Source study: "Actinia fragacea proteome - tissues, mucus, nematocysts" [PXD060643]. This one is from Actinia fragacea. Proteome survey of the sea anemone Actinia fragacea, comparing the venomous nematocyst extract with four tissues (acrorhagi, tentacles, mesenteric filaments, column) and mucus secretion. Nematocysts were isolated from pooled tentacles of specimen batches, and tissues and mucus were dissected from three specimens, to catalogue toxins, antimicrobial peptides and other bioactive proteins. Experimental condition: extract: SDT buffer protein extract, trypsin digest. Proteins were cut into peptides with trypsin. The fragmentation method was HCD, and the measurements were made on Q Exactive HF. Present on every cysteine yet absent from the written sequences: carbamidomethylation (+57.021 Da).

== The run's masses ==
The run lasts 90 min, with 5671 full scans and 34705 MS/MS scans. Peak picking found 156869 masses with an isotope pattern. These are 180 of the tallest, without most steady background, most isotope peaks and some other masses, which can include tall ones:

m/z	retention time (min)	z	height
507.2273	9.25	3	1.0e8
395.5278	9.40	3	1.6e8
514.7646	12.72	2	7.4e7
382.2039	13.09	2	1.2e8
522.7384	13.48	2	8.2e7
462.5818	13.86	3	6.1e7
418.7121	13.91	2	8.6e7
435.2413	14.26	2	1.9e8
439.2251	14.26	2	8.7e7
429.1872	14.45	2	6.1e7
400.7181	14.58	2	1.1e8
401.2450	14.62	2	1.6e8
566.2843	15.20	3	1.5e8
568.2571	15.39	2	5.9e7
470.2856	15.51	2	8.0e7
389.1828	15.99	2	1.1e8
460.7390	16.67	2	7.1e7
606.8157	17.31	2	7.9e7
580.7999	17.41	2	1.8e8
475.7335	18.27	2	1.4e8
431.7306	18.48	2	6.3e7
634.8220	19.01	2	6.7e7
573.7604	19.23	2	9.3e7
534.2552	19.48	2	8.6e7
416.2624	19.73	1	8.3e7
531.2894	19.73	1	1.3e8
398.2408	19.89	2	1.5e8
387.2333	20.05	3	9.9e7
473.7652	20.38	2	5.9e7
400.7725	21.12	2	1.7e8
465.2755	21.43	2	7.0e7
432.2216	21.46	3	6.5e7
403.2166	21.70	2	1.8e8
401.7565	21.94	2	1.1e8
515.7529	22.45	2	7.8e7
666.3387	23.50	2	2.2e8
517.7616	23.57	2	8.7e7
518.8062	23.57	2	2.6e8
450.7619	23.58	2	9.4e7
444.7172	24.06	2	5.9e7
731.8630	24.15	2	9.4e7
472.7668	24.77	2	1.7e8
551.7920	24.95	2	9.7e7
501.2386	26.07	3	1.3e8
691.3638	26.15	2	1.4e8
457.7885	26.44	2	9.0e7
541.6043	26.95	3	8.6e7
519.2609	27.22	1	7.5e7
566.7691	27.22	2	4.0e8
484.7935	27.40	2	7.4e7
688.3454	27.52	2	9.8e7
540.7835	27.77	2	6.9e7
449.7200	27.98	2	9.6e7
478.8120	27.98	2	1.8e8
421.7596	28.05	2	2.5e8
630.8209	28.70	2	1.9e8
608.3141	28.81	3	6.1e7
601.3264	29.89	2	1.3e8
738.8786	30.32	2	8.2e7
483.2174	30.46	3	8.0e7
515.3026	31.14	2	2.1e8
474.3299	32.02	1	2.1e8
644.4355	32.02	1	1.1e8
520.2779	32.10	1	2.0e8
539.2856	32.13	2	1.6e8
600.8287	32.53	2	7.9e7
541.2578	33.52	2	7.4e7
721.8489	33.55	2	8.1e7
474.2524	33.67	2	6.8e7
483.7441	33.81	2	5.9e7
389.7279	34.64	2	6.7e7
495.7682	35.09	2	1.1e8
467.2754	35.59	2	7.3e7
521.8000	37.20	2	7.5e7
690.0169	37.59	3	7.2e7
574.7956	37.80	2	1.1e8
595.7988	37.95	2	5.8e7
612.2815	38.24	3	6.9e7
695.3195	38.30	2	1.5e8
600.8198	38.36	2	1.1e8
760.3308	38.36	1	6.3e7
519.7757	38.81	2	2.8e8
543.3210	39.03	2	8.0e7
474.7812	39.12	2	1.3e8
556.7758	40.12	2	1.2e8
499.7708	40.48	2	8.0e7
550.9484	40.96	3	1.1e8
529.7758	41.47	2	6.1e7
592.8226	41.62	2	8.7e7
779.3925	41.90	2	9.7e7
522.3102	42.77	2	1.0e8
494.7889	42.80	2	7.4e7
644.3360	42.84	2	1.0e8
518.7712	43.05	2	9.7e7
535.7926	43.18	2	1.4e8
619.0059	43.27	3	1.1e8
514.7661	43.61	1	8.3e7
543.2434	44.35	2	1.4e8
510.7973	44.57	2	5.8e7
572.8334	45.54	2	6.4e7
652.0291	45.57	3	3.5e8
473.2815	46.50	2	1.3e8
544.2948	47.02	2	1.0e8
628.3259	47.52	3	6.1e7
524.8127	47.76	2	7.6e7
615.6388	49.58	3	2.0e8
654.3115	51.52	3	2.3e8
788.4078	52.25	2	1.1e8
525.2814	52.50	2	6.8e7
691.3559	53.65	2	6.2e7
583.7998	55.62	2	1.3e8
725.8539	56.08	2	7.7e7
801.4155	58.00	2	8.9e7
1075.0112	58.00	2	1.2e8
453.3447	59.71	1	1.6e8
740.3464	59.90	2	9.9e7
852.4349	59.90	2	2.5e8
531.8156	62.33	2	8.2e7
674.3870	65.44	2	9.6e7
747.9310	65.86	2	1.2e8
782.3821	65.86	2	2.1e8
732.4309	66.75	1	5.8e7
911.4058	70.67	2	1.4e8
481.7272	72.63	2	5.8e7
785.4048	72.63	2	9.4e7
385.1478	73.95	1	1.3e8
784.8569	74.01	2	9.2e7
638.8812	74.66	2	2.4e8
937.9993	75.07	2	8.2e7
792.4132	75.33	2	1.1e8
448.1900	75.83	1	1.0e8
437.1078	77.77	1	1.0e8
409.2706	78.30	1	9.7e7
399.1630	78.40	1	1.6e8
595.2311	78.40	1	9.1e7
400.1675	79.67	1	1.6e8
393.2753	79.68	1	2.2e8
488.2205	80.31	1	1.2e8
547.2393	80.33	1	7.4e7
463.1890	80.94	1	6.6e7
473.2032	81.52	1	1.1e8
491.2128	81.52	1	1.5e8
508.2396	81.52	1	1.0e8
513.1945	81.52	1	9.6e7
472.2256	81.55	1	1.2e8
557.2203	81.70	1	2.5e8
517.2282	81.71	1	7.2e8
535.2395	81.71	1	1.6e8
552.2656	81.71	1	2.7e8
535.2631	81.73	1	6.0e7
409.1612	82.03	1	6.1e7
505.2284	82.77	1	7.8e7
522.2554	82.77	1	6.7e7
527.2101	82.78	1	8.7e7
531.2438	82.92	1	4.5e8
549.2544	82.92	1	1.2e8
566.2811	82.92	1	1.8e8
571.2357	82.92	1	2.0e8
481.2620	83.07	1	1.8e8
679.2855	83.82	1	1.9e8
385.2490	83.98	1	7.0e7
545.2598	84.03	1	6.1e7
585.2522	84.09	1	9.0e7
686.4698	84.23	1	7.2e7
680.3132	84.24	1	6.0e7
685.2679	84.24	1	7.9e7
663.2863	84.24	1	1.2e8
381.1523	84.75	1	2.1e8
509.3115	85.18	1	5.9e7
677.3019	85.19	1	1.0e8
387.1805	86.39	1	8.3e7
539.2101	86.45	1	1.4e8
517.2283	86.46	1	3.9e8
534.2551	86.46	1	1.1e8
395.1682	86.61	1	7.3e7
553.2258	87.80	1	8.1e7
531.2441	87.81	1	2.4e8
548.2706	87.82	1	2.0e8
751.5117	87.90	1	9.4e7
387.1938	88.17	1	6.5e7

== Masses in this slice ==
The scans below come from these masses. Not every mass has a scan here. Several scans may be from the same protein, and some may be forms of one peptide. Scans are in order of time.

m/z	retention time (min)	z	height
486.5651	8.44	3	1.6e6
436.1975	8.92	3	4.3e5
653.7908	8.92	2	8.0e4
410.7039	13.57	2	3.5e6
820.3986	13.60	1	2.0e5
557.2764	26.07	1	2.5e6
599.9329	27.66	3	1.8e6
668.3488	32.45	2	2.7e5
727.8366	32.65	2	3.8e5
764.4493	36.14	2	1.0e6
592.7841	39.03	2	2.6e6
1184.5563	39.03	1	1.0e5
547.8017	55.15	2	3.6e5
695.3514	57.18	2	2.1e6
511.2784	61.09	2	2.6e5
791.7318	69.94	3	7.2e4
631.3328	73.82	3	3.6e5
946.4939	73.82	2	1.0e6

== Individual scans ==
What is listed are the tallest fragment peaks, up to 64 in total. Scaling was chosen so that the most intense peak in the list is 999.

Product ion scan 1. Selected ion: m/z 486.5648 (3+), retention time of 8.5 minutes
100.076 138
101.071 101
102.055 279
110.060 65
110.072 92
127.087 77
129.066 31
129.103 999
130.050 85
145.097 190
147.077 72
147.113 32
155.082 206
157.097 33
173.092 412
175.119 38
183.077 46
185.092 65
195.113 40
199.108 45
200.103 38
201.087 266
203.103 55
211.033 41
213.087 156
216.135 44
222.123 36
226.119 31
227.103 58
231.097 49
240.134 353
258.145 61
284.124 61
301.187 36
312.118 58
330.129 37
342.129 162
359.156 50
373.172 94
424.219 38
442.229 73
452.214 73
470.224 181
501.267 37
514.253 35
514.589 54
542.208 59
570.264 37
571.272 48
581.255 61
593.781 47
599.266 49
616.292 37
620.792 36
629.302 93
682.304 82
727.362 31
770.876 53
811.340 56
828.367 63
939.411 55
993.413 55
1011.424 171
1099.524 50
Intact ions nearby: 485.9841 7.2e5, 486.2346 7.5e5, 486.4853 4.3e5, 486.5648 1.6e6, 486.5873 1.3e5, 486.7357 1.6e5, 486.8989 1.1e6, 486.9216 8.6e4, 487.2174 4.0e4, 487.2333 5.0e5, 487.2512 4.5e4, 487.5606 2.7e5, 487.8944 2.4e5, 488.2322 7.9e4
Assigned peaks: no ion series assigned
Peptide: unidentified

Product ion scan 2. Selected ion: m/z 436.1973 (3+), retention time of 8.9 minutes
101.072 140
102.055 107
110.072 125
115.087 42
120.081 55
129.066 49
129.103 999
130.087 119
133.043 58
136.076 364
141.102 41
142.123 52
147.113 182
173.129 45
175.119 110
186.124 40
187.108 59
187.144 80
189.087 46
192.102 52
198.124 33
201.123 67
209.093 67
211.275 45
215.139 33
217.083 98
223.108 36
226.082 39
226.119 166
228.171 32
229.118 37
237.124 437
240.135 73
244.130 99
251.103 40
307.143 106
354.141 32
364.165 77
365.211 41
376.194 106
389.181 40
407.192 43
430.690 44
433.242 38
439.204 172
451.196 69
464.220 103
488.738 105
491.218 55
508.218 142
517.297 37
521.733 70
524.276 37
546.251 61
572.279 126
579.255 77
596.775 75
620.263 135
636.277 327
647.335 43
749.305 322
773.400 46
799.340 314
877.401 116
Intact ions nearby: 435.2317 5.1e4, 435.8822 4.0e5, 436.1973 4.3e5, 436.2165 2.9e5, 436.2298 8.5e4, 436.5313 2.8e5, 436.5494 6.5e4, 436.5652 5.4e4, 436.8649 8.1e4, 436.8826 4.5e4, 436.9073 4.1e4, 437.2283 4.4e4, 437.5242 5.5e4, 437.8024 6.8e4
Assigned peaks: y_1 +K = 147.113, y_2 +C = 307.143, y_3 +G = 364.165, y_4 +S = 451.196, y_5 +G = 508.218, y_6 +A = 579.255, y_7 +G = 636.277, y_8 +Y = 799.340, y_9²⁺ +K = 464.220, y_10²⁺ +D = 521.733, y_1-H2O = 129.103, y_1-NH3 = 130.087, b_4-NH3 = 491.218, a_2 = 237.124, internal-YDK = 407.192, C(cam) immonium = 133.043, Y immonium = 136.076
Peptide: TYDKYGAGSGCK
Chance of being right: 0.99
Protein: Uncharacterized protein LOC116302554 (LOC116302554, A0A6P8IME2, Actinia tenebrosa)

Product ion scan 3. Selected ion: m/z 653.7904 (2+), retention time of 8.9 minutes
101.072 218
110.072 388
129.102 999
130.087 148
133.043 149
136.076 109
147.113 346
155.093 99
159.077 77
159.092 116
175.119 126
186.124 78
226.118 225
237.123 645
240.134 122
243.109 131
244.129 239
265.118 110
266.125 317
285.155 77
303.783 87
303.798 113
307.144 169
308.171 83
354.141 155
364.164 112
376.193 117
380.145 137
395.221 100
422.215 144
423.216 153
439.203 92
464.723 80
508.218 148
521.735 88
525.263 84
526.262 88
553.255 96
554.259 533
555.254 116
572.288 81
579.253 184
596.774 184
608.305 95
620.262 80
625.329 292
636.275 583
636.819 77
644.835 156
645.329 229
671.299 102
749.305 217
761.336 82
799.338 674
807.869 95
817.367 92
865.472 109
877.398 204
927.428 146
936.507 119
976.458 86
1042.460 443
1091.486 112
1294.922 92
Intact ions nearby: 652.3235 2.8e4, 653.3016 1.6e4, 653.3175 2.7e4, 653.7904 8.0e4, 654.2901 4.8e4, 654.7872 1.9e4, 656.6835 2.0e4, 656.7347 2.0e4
Same neutral mass as scan 2, in a different charge state and at about the same time. Recurring here: that scan's y_1, y_2, y_3, y_5, y_6, y_7, y_8 and y_10²⁺.
Assigned peaks: y_1 +K = 147.113, y_2 +C = 307.144, y_3 +G = 364.164, y_5 +GS = 508.218, y_6 +A = 579.253, y_7 +G = 636.275, y_8 +Y = 799.338, y_9 +K = 927.428, y_10 +D = 1042.460, y_10²⁺ = 521.735, b_2 +TY = 265.118, b_3 +D = 380.145, b_5 +KY = 671.299, y_1-H2O = 129.102, y_1-NH3 = 130.087, a_2 = 237.123, C(cam) immonium = 133.043, Y immonium = 136.076
Peptide: TYDKYGAGSGCK
Chance of being right: 0.99
Protein: Uncharacterized protein LOC116302554 (LOC116302554, A0A6P8IME2, Actinia tenebrosa)

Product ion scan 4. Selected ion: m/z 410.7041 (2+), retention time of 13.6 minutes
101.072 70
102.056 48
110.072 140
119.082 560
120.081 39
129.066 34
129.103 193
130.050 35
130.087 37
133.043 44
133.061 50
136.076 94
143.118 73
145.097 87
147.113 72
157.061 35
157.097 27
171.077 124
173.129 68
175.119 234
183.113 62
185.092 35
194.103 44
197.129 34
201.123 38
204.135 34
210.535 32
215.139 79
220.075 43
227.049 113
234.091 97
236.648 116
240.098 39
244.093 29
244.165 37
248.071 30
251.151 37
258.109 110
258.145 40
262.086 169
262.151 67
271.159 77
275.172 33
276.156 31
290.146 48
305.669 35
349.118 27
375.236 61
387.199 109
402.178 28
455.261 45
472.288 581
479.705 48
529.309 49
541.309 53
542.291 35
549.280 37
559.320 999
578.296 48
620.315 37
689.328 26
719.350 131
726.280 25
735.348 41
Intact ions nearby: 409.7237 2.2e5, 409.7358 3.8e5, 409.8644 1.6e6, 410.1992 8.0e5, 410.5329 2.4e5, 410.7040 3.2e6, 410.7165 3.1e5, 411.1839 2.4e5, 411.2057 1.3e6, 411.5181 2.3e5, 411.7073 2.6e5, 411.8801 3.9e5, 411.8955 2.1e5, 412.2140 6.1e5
Assigned peaks: y_1 +R = 175.119, y_2 +S = 262.151, y_3 +L = 375.236, y_4 +P = 472.288, y_4²⁺ = 236.648, y_5 +S = 559.320, y_6 +C = 719.350, b_2 +TC = 262.086, b_3 +S = 349.118, y_4-NH3 = 455.261, y_5-H2O = 541.309, y_5-NH3 = 542.291, y_5-H2O²⁺ = 271.159, a_2 = 234.091, internal-SP-CO = 157.097, internal-LS-CO = 173.129, internal-LS-H2O = 183.113, internal-SP = 185.092, internal-LS = 201.123, internal-CS-CO = 220.075, internal-CS = 248.071, C(cam) immonium = 133.043
Peptide: TCSPLSR
Chance of being right: 0.99
Protein: ZP domain-containing protein-like isoform X1 (LOC116301747, A0A6P8IIX6, Actinia tenebrosa)

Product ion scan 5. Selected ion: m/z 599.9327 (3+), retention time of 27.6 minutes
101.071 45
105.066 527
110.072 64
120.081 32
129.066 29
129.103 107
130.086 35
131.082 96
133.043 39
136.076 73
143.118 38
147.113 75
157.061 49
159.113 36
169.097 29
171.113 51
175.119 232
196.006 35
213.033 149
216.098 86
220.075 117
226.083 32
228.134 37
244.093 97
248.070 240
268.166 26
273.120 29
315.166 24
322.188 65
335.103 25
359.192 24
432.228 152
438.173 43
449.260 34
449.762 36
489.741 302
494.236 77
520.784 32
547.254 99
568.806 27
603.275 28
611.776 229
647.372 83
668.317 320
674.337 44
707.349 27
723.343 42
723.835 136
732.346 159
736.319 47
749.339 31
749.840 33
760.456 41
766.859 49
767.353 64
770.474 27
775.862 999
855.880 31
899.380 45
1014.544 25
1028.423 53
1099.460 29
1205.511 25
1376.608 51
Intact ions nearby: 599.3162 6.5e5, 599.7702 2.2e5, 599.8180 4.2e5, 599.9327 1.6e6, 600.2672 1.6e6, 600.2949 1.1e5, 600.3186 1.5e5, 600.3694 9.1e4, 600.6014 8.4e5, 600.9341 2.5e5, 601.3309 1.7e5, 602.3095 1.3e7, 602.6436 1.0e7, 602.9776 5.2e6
Assigned peaks: y_1 +R = 175.119, y_4 +GFD = 494.236, y_6 +NV = 707.349, y_7²⁺ +R = 432.228, y_8²⁺ +D = 489.741, y_9²⁺ +D = 547.254, y_10²⁺ +E = 611.776, y_11²⁺ +L = 668.317, y_12²⁺ +Q = 732.346, y_13²⁺ +S = 775.862, y_14²⁺ +C = 855.880, b_2 +SC = 248.070, b_3 +S = 335.103, y_2-NH3 = 273.120, y_10-NH3 = 1205.511, y_12-H2O²⁺ = 723.343, y_12-NH3²⁺ = 723.835, y_13-H2O²⁺ = 766.859, y_13-NH3²⁺ = 767.353, a_2 = 220.075, internal-SQ = 216.098, Q immonium = 101.071, F immonium = 120.081, C(cam) immonium = 133.043
Peptide: SCSQLEDDRNVGFDR
Chance of being right: 0.99
Protein: ZP domain-containing protein-like isoform X1 (LOC116301747, A0A6P8IIX6, Actinia tenebrosa)

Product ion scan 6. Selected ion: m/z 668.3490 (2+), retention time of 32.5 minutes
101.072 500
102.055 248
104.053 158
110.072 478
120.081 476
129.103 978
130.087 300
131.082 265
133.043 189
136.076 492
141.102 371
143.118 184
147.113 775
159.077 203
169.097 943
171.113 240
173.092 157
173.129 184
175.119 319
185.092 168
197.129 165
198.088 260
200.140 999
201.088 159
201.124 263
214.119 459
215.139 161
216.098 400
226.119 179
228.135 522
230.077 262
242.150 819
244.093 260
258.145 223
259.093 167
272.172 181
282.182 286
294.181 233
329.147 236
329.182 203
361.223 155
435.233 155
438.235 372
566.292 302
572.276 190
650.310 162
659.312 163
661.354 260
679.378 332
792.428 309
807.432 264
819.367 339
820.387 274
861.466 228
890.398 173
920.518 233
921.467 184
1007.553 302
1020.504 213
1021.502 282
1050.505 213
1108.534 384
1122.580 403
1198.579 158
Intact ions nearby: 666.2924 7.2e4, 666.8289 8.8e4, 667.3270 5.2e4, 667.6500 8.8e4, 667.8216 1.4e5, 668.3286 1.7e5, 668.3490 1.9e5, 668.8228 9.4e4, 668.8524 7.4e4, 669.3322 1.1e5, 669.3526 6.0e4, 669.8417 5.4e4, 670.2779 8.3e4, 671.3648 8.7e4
Assigned peaks: y_1 +K = 147.113, y_3 +YQ = 438.235, y_4 +Q = 566.292, y_5 +L = 679.378, y_6 +Q = 807.432, y_7 +L = 920.518, y_8 +S = 1007.553, y_9 +D = 1122.580, b_2 +VN = 214.119, b_3 +D = 329.147, y_1-H2O = 129.103, y_1-NH3 = 130.087, y_2-NH3 = 258.145, internal-SLQ = 329.182, Q immonium = 101.072, Y immonium = 136.076
Peptide: VNDSLQLQYQK
Chance of being right: 0.99
Protein: Microtubule-associated protein RP/EB family member 1-like (LOC116288783, A0A6P8H7L8, Actinia tenebrosa)

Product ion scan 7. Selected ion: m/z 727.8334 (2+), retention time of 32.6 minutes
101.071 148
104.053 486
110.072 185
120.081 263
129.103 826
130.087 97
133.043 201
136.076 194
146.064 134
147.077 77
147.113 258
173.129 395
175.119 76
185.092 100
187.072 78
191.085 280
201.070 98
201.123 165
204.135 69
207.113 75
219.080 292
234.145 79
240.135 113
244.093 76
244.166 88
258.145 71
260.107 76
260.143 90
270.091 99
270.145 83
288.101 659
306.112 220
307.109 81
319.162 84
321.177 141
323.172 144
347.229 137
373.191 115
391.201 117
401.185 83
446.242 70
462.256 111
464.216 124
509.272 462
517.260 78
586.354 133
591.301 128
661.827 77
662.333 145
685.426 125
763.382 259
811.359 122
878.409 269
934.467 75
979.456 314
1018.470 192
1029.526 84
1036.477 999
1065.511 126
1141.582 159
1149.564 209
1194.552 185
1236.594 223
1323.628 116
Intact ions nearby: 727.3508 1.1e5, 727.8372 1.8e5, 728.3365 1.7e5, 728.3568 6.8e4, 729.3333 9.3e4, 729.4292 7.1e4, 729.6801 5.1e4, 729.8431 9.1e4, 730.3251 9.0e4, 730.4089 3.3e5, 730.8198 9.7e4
Assigned peaks: y_1 +K = 147.113, y_3 +SI = 347.229, y_4 +D = 462.256, y_5 +E = 591.301, y_6 +A = 662.333, y_7 +T = 763.382, y_8 +D = 878.409, y_9 +T = 979.456, y_10 +G = 1036.477, y_11 +L = 1149.564, y_12 +S = 1236.594, y_13 +S = 1323.628, b_2 +MS = 219.080, b_3 +S = 306.112, y_1-H2O = 129.103, y_1-NH3 = 130.087, y_7-H2O²⁺ = 373.191, y_10-H2O = 1018.470, b_2-H2O = 201.070, b_3-H2O = 288.101, b_4-H2O = 401.185, a_2 = 191.085, internal-SL-CO = 173.129, internal-SL = 201.123, internal-SLG-H2O = 240.135, internal-SLG = 258.145, M immonium = 104.053
Peptide: MSSLGTDTAEDSIK
Chance of being right: 0.90
Protein: Prefoldin subunit 3 (LOC116286305, A0A6P8H7D5, Actinia tenebrosa)

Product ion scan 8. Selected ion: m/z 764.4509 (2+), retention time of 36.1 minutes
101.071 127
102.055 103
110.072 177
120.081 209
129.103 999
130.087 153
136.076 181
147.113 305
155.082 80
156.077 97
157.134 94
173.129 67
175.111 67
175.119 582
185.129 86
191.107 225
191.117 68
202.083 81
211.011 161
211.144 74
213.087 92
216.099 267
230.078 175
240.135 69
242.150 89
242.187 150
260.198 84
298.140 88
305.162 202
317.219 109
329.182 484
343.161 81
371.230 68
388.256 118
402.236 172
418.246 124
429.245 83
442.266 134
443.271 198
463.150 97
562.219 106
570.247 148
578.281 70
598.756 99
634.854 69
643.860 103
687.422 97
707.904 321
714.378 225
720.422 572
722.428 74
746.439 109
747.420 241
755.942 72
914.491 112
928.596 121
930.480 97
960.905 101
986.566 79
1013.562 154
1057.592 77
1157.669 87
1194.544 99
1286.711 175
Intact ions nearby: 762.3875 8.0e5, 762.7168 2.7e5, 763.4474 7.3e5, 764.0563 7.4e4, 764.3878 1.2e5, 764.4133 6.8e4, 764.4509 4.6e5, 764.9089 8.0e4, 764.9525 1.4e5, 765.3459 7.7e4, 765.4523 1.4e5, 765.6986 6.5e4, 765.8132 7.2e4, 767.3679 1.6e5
Assigned peaks: y_1 +K = 147.113, y_2 +I = 260.198, y_3 +G = 317.219, y_4 +A = 388.256, y_6 +WI = 687.422, y_8 +KL = 928.596, y_10 +ND = 1157.669, y_11 +E = 1286.711, y_11²⁺ = 643.860, b_2 +VK(+14.02) = 242.187, b_3 +E = 371.230, b_11²⁺ = 634.854, y_1-H2O = 129.103, y_1-NH3 = 130.087, prec-NH3²⁺ = 755.942, E immonium = 102.055
Peptide: VK(+14.02)ENDKLWIAGIK
Chance of being right: 0.75
Could also be: other, 0.25
Protein: Protein LONG AFTER FAR-RED 3-like (LOC116297822, A0A6P8I2F3, Actinia tenebrosa), if the peptide is right

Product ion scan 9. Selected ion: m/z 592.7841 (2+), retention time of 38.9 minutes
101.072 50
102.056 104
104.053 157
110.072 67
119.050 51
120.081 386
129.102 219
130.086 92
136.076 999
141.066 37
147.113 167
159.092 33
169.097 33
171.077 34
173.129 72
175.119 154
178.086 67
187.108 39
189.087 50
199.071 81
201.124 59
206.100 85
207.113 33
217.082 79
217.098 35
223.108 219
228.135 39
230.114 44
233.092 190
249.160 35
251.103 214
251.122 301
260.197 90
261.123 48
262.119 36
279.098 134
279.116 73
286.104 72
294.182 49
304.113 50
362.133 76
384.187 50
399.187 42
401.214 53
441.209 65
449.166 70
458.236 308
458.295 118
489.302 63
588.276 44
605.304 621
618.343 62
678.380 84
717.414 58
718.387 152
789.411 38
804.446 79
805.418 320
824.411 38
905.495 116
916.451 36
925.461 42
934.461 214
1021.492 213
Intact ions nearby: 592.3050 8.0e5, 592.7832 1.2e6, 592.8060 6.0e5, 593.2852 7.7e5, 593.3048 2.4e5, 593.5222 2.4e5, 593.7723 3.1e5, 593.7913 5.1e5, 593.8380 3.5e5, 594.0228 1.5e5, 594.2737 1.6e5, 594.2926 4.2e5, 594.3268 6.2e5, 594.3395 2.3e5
Assigned peaks: y_1 +R = 175.119, y_3 +PE = 401.214, y_4 +G = 458.236, y_5 +F = 605.304, y_6 +I = 718.387, y_7 +S = 805.418, y_8 +E = 934.461, y_9 +S = 1021.492, b_2 +YS = 251.103, y_3-NH3 = 384.187, y_4-NH3 = 441.209, y_5-NH3 = 588.276, y_8-H2O = 916.451, b_2-H2O = 233.092, b_3-H2O = 362.133, b_4-H2O = 449.166, a_2 = 223.108, internal-SI-CO = 173.129, internal-SE-CO = 189.087, internal-SE-H2O = 199.071, internal-SI = 201.124, internal-SE = 217.082, internal-SES-H2O = 286.104, internal-SES = 304.113, E immonium = 102.056, F immonium = 120.081, Y immonium = 136.076
Peptide: YSESIFGPER
Chance of being right: 0.99
Protein: Protein LONG AFTER FAR-RED 3-like (LOC116297822, A0A6P8I2F3, Actinia tenebrosa)

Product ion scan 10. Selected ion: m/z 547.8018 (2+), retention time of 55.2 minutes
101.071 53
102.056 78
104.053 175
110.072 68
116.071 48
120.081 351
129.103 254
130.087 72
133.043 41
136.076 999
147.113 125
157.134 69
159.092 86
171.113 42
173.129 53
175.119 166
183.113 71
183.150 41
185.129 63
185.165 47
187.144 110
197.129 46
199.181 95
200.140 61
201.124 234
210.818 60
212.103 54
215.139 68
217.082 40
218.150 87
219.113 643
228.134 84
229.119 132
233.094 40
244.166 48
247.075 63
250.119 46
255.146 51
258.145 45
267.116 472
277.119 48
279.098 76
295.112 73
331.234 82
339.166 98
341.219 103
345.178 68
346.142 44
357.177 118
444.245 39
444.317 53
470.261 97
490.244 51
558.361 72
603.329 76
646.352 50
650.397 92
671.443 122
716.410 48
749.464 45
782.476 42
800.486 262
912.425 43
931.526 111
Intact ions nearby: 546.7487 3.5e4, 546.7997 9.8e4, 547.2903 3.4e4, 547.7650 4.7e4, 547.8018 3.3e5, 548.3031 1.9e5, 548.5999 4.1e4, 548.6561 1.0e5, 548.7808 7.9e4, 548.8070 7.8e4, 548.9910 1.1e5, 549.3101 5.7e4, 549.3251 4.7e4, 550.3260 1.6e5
Assigned peaks: y_1 +K = 147.113, y_2 +A = 218.150, y_3 +L = 331.234, y_4 +L = 444.317, y_5 +N = 558.361, y_6 +L = 671.443, y_7 +E = 800.486, y_8 +M = 931.526, b_2 +YM = 295.112, y_1-H2O = 129.103, y_1-NH3 = 130.087, y_2-H2O = 200.140, y_2-NH3 = 201.124, y_7-H2O = 782.476, a_2 = 267.116, internal-LA-CO = 157.134, internal-LA = 185.129, internal-LN = 228.134, internal-ELN-H2O = 339.166, internal-LNL = 341.219, internal-ELN = 357.177, internal-ELNL = 470.261, E immonium = 102.056, M immonium = 104.053, Y immonium = 136.076
Peptide: YMELNLLAK
Chance of being right: 0.99
Protein: Prefoldin subunit 3 (LOC116286305, A0A6P8H7D5, Actinia tenebrosa)

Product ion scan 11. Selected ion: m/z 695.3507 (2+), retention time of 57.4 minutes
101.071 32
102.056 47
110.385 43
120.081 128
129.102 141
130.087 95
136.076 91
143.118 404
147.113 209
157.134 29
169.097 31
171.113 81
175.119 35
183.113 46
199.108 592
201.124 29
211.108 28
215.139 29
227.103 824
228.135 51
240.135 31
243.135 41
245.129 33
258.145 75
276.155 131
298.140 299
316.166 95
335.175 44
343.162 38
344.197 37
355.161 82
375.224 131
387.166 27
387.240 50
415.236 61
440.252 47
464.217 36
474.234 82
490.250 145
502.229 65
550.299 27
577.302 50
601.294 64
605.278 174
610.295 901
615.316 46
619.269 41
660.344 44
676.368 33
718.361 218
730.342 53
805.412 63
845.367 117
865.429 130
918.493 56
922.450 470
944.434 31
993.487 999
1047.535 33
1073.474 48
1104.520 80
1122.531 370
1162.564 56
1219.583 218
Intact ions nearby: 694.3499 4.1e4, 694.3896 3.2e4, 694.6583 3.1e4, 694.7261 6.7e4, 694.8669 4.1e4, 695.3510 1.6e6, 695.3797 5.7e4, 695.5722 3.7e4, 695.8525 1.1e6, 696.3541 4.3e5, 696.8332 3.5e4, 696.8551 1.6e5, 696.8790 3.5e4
Assigned peaks: y_1 +K = 147.113, y_2 +E = 276.155, y_3 +V = 375.224, y_4 +D = 490.250, y_5 +D = 605.278, y_6 +L = 718.361, y_7 +F = 865.429, y_8 +G = 922.450, y_9 +A = 993.487, y_10 +E = 1122.531, y_11 +P = 1219.583, y_11²⁺ = 610.295, b_2 +GI = 171.113, y_1-H2O = 129.102, y_1-NH3 = 130.087, y_2-H2O = 258.145, y_10-H2O = 1104.520, y_11-H2O²⁺ = 601.294, a_2 = 143.118, internal-PE-CO = 199.108, internal-PE = 227.103, internal-PEA = 298.140, internal-PEAG = 355.161, internal-PEAGF = 502.229, internal-PEAGFL = 615.316, E immonium = 102.056, F immonium = 120.081
Peptide: GIPEAGFLDDVEK
Chance of being right: 0.99
Protein: Prefoldin subunit 3 (LOC116286305, A0A6P8H7D5, Actinia tenebrosa)

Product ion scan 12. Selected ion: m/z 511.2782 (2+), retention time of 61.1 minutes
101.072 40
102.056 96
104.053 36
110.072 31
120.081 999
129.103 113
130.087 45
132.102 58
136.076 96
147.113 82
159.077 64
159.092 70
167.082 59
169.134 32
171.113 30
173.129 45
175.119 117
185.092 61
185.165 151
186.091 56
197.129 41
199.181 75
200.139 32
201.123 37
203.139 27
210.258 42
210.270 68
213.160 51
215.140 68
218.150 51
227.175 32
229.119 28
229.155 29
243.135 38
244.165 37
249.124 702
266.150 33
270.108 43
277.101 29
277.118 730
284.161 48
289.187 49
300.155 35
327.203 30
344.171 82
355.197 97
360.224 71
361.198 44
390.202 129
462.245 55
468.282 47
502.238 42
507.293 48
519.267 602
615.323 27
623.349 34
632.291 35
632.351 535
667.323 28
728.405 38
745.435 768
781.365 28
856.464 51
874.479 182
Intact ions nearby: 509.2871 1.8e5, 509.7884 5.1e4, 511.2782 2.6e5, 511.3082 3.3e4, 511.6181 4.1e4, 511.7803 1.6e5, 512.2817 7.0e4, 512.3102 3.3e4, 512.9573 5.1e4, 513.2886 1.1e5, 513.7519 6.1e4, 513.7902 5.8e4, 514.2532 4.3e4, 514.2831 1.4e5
Assigned peaks: y_1 +R = 175.119, y_2 +W = 361.198, y_3 +T = 462.245, y_4 +G = 519.267, y_5 +L = 632.351, y_6 +L = 745.435, y_7 +E = 874.479, b_2 +FE = 277.118, b_3 +L = 390.202, y_2-NH3 = 344.171, y_4-NH3 = 502.238, y_5-NH3 = 615.323, y_6-NH3 = 728.405, y_7-H2O = 856.464, a_2 = 249.124, internal-GT = 159.077, internal-LG = 171.113, internal-LL-CO = 199.181, internal-EL-CO = 215.140, internal-LL = 227.175, internal-EL = 243.135, E immonium = 102.056, F immonium = 120.081, W immonium = 159.092
Peptide: FELLGTWR
Chance of being right: 0.99
Protein: Uncharacterized protein LOC116302554 (LOC116302554, A0A6P8IME2, Actinia tenebrosa)

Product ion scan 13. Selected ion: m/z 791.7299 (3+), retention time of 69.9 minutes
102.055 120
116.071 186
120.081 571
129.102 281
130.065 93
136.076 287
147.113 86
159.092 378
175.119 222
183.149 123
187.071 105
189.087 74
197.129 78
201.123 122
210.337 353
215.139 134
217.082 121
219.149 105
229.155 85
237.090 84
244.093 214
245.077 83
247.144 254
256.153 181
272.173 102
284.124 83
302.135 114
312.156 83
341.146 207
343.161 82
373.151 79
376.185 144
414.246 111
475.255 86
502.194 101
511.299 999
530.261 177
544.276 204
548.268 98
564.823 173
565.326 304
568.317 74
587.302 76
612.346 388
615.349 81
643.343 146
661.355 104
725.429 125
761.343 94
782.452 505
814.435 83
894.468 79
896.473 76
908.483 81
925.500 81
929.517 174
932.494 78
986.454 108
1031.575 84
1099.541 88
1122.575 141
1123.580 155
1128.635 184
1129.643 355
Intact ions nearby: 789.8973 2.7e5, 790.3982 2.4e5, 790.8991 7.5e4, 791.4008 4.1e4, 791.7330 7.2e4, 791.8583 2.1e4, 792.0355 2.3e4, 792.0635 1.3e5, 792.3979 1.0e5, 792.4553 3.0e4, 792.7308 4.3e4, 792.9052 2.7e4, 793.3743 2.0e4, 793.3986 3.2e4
Assigned peaks: y_1 +R = 175.119, y_2 +P = 272.173, y_4 +AA = 414.246, y_5 +P = 511.299, y_5²⁺ = 256.153, y_6 +T = 612.346, y_7 +L = 725.429, y_8 +G = 782.452, y_9 +F = 929.517, y_11²⁺ +DE = 587.302, y_20²⁺ = 1122.575, b_2 +EG = 187.071, b_3 +W = 373.151, b_4 +E = 502.194, b_8 = 986.454, b_9 +I = 1099.541, a_1 = 102.055, internal-TD-CO = 189.087, internal-IT-H2O = 197.129, internal-IT = 215.139, internal-TD = 217.082, internal-DE = 245.077, F immonium = 120.081, W immonium = 159.092
Peptide: EGWELNKEITDEFGLTPAAPR
Chance of being right: 0.99
Protein: Uncharacterized protein LOC116290008 (LOC116290008, A0A6P8H8T6, Actinia tenebrosa)

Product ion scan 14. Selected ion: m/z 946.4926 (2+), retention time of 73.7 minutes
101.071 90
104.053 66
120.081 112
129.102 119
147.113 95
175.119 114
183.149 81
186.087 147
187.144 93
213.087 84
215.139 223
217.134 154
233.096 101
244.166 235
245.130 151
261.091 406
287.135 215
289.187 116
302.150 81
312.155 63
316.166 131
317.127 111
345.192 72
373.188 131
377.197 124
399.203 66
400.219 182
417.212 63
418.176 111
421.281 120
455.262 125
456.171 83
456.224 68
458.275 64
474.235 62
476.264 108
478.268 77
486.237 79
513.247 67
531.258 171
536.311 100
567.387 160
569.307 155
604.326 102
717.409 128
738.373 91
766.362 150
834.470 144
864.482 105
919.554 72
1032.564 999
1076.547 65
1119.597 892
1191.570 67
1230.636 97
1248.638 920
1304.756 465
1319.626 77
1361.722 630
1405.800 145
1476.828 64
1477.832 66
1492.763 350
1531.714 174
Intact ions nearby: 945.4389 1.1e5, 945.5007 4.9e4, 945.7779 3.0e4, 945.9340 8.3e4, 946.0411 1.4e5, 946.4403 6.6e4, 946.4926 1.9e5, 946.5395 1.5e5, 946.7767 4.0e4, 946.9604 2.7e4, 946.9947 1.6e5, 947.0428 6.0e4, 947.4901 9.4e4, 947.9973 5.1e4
Assigned peaks: y_1 +R = 175.119, y_3 +MA = 377.197, y_4 +V = 476.264, y_7 +M(+15.99)VK(+14.02) = 864.482, y_9 +PA = 1032.564, y_10 +S = 1119.597, y_11 +E = 1248.638, y_12 +L = 1361.722, y_13 +M = 1492.763, b_2 +LT = 215.139, b_4 +GQ = 400.219, b_5 +M = 531.258, y_11-H2O = 1230.636, y_13-NH3²⁺ = 738.373, b_5-H2O = 513.247, a_2 = 187.144, a_3 = 244.166, internal-GQ = 186.087, internal-ML = 245.130, internal-TGQ = 287.135, internal-GQM = 317.127, internal-QML = 373.188, internal-TGQM = 418.176, Q immonium = 101.071, M immonium = 104.053
Peptide: LTGQMLESPAM(+15.99)VK(+14.02)VMAR
Chance of being right: 0.85
Could also be: other, 0.15
Protein: Protein LONG AFTER FAR-RED 3-like (LOC116297822, A0A6P8I2F3, Actinia tenebrosa)

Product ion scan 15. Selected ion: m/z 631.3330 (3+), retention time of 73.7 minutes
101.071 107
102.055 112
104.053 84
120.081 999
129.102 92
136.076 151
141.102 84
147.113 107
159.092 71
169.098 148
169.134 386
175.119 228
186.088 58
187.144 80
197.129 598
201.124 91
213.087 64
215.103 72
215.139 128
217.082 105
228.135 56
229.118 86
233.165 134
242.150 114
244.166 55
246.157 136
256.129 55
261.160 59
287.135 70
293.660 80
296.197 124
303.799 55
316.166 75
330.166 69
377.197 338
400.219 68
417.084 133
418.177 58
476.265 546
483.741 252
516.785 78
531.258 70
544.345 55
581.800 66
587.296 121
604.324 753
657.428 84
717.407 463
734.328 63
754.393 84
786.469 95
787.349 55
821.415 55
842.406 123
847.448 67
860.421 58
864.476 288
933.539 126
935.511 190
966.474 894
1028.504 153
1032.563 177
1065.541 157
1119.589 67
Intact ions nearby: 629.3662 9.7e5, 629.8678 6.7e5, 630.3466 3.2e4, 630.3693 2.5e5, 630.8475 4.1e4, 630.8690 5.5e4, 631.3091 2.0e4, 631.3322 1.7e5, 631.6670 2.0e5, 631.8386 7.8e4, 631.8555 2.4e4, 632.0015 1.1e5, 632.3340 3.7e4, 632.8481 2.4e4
The same neutral mass as scan 14, in a different charge state and at about the same time. Recurring here: that scan's b_4, b_5, y_1, y_3, y_4, y_7, y_9 and y_10.
Assigned peaks: y_1 +R = 175.119, y_2 +A = 246.157, y_3 +M = 377.197, y_4 +V = 476.265, y_7 +M(+15.99)VK(+14.02) = 864.476, y_8 +A = 935.511, y_9 +P = 1032.563, y_9²⁺ = 516.785, y_10 +S = 1119.589, b_2 +LT = 215.139, b_4 +GQ = 400.219, b_5 +M = 531.258, b_8 +LES = 860.421, b_10 +PA = 1028.504, y_7-NH3 = 847.448, b_2-H2O = 197.129, b_8-H2O = 842.406, a_2 = 187.144, a_3 = 244.166, internal-SPA = 256.129, internal-TGQ = 287.135, internal-LES = 330.166, internal-TGQM = 418.177, Q immonium = 101.071, E immonium = 102.055, M immonium = 104.053
Peptide: LTGQMLESPAM(+15.99)VK(+14.02)VMAR
Chance of being right: 0.85
Could also be: other, 0.15
Protein: Protein LONG AFTER FAR-RED 3-like (LOC116297822, A0A6P8I2F3, Actinia tenebrosa)

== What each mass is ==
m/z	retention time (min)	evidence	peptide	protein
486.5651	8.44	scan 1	unknown	-
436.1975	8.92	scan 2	TYDKYGAGSGCK	Uncharacterized protein LOC116302554 (A0A6P8IME2)
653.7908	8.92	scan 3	TYDKYGAGSGCK	Uncharacterized protein LOC116302554 (A0A6P8IME2)
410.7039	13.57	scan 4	TCSPLSR	ZP domain-containing protein-like isoform X1 (A0A6P8IIX6)
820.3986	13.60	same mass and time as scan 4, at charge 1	TCSPLSR	ZP domain-containing protein-like isoform X1 (A0A6P8IIX6)
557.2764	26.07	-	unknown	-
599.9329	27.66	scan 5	SCSQLEDDRNVGFDR	ZP domain-containing protein-like isoform X1 (A0A6P8IIX6)
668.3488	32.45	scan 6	VNDSLQLQYQK	Microtubule-associated protein RP/EB family member 1-like (A0A6P8H7L8)
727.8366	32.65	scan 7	MSSLGTDTAEDSIK	Prefoldin subunit 3 (A0A6P8H7D5)
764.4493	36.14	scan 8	VK(+14.02)ENDKLWIAGIK (uncertain)	Protein LONG AFTER FAR-RED 3-like (A0A6P8I2F3), if the peptide is right
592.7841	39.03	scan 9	YSESIFGPER	Protein LONG AFTER FAR-RED 3-like (A0A6P8I2F3)
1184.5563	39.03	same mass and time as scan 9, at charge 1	YSESIFGPER	Protein LONG AFTER FAR-RED 3-like (A0A6P8I2F3)
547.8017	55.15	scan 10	YMELNLLAK	Prefoldin subunit 3 (A0A6P8H7D5)
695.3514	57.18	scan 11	GIPEAGFLDDVEK	Prefoldin subunit 3 (A0A6P8H7D5)
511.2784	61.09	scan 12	FELLGTWR	Uncharacterized protein LOC116302554 (A0A6P8IME2)
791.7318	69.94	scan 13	EGWELNKEITDEFGLTPAAPR	Uncharacterized protein LOC116290008 (A0A6P8H8T6)
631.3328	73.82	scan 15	LTGQMLESPAM(+15.99)VK(+14.02)VMAR	Protein LONG AFTER FAR-RED 3-like (A0A6P8I2F3)
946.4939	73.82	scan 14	LTGQMLESPAM(+15.99)VK(+14.02)VMAR	Protein LONG AFTER FAR-RED 3-like (A0A6P8I2F3)

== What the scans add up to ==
- Scans 2, 3 and 12: 2 peptides of Uncharacterized protein LOC116302554 (LOC116302554, A0A6P8IME2, Actinia tenebrosa). These scans cover residues 350-361 and 577-584 of its 645 residues.
- Scans 4 and 5: 2 peptides of ZP domain-containing protein-like isoform X1 (LOC116301747, A0A6P8IIX6, Actinia tenebrosa). These scans cover residues 155-161 and 281-295 of its 666 residues.
- Scans 7, 10 and 11: 3 peptides of Prefoldin subunit 3 (LOC116286305, A0A6P8H7D5, Actinia tenebrosa). These scans cover residues 33-45, 47-60 and 71-79 of its 201 residues.
- Scans 9, 14 and 15: 2 peptides of Protein LONG AFTER FAR-RED 3-like (LOC116297822, A0A6P8I2F3, Actinia tenebrosa). These scans cover residues 187-203 and 433-442 of its 570 residues. Scan 8 may belong here too.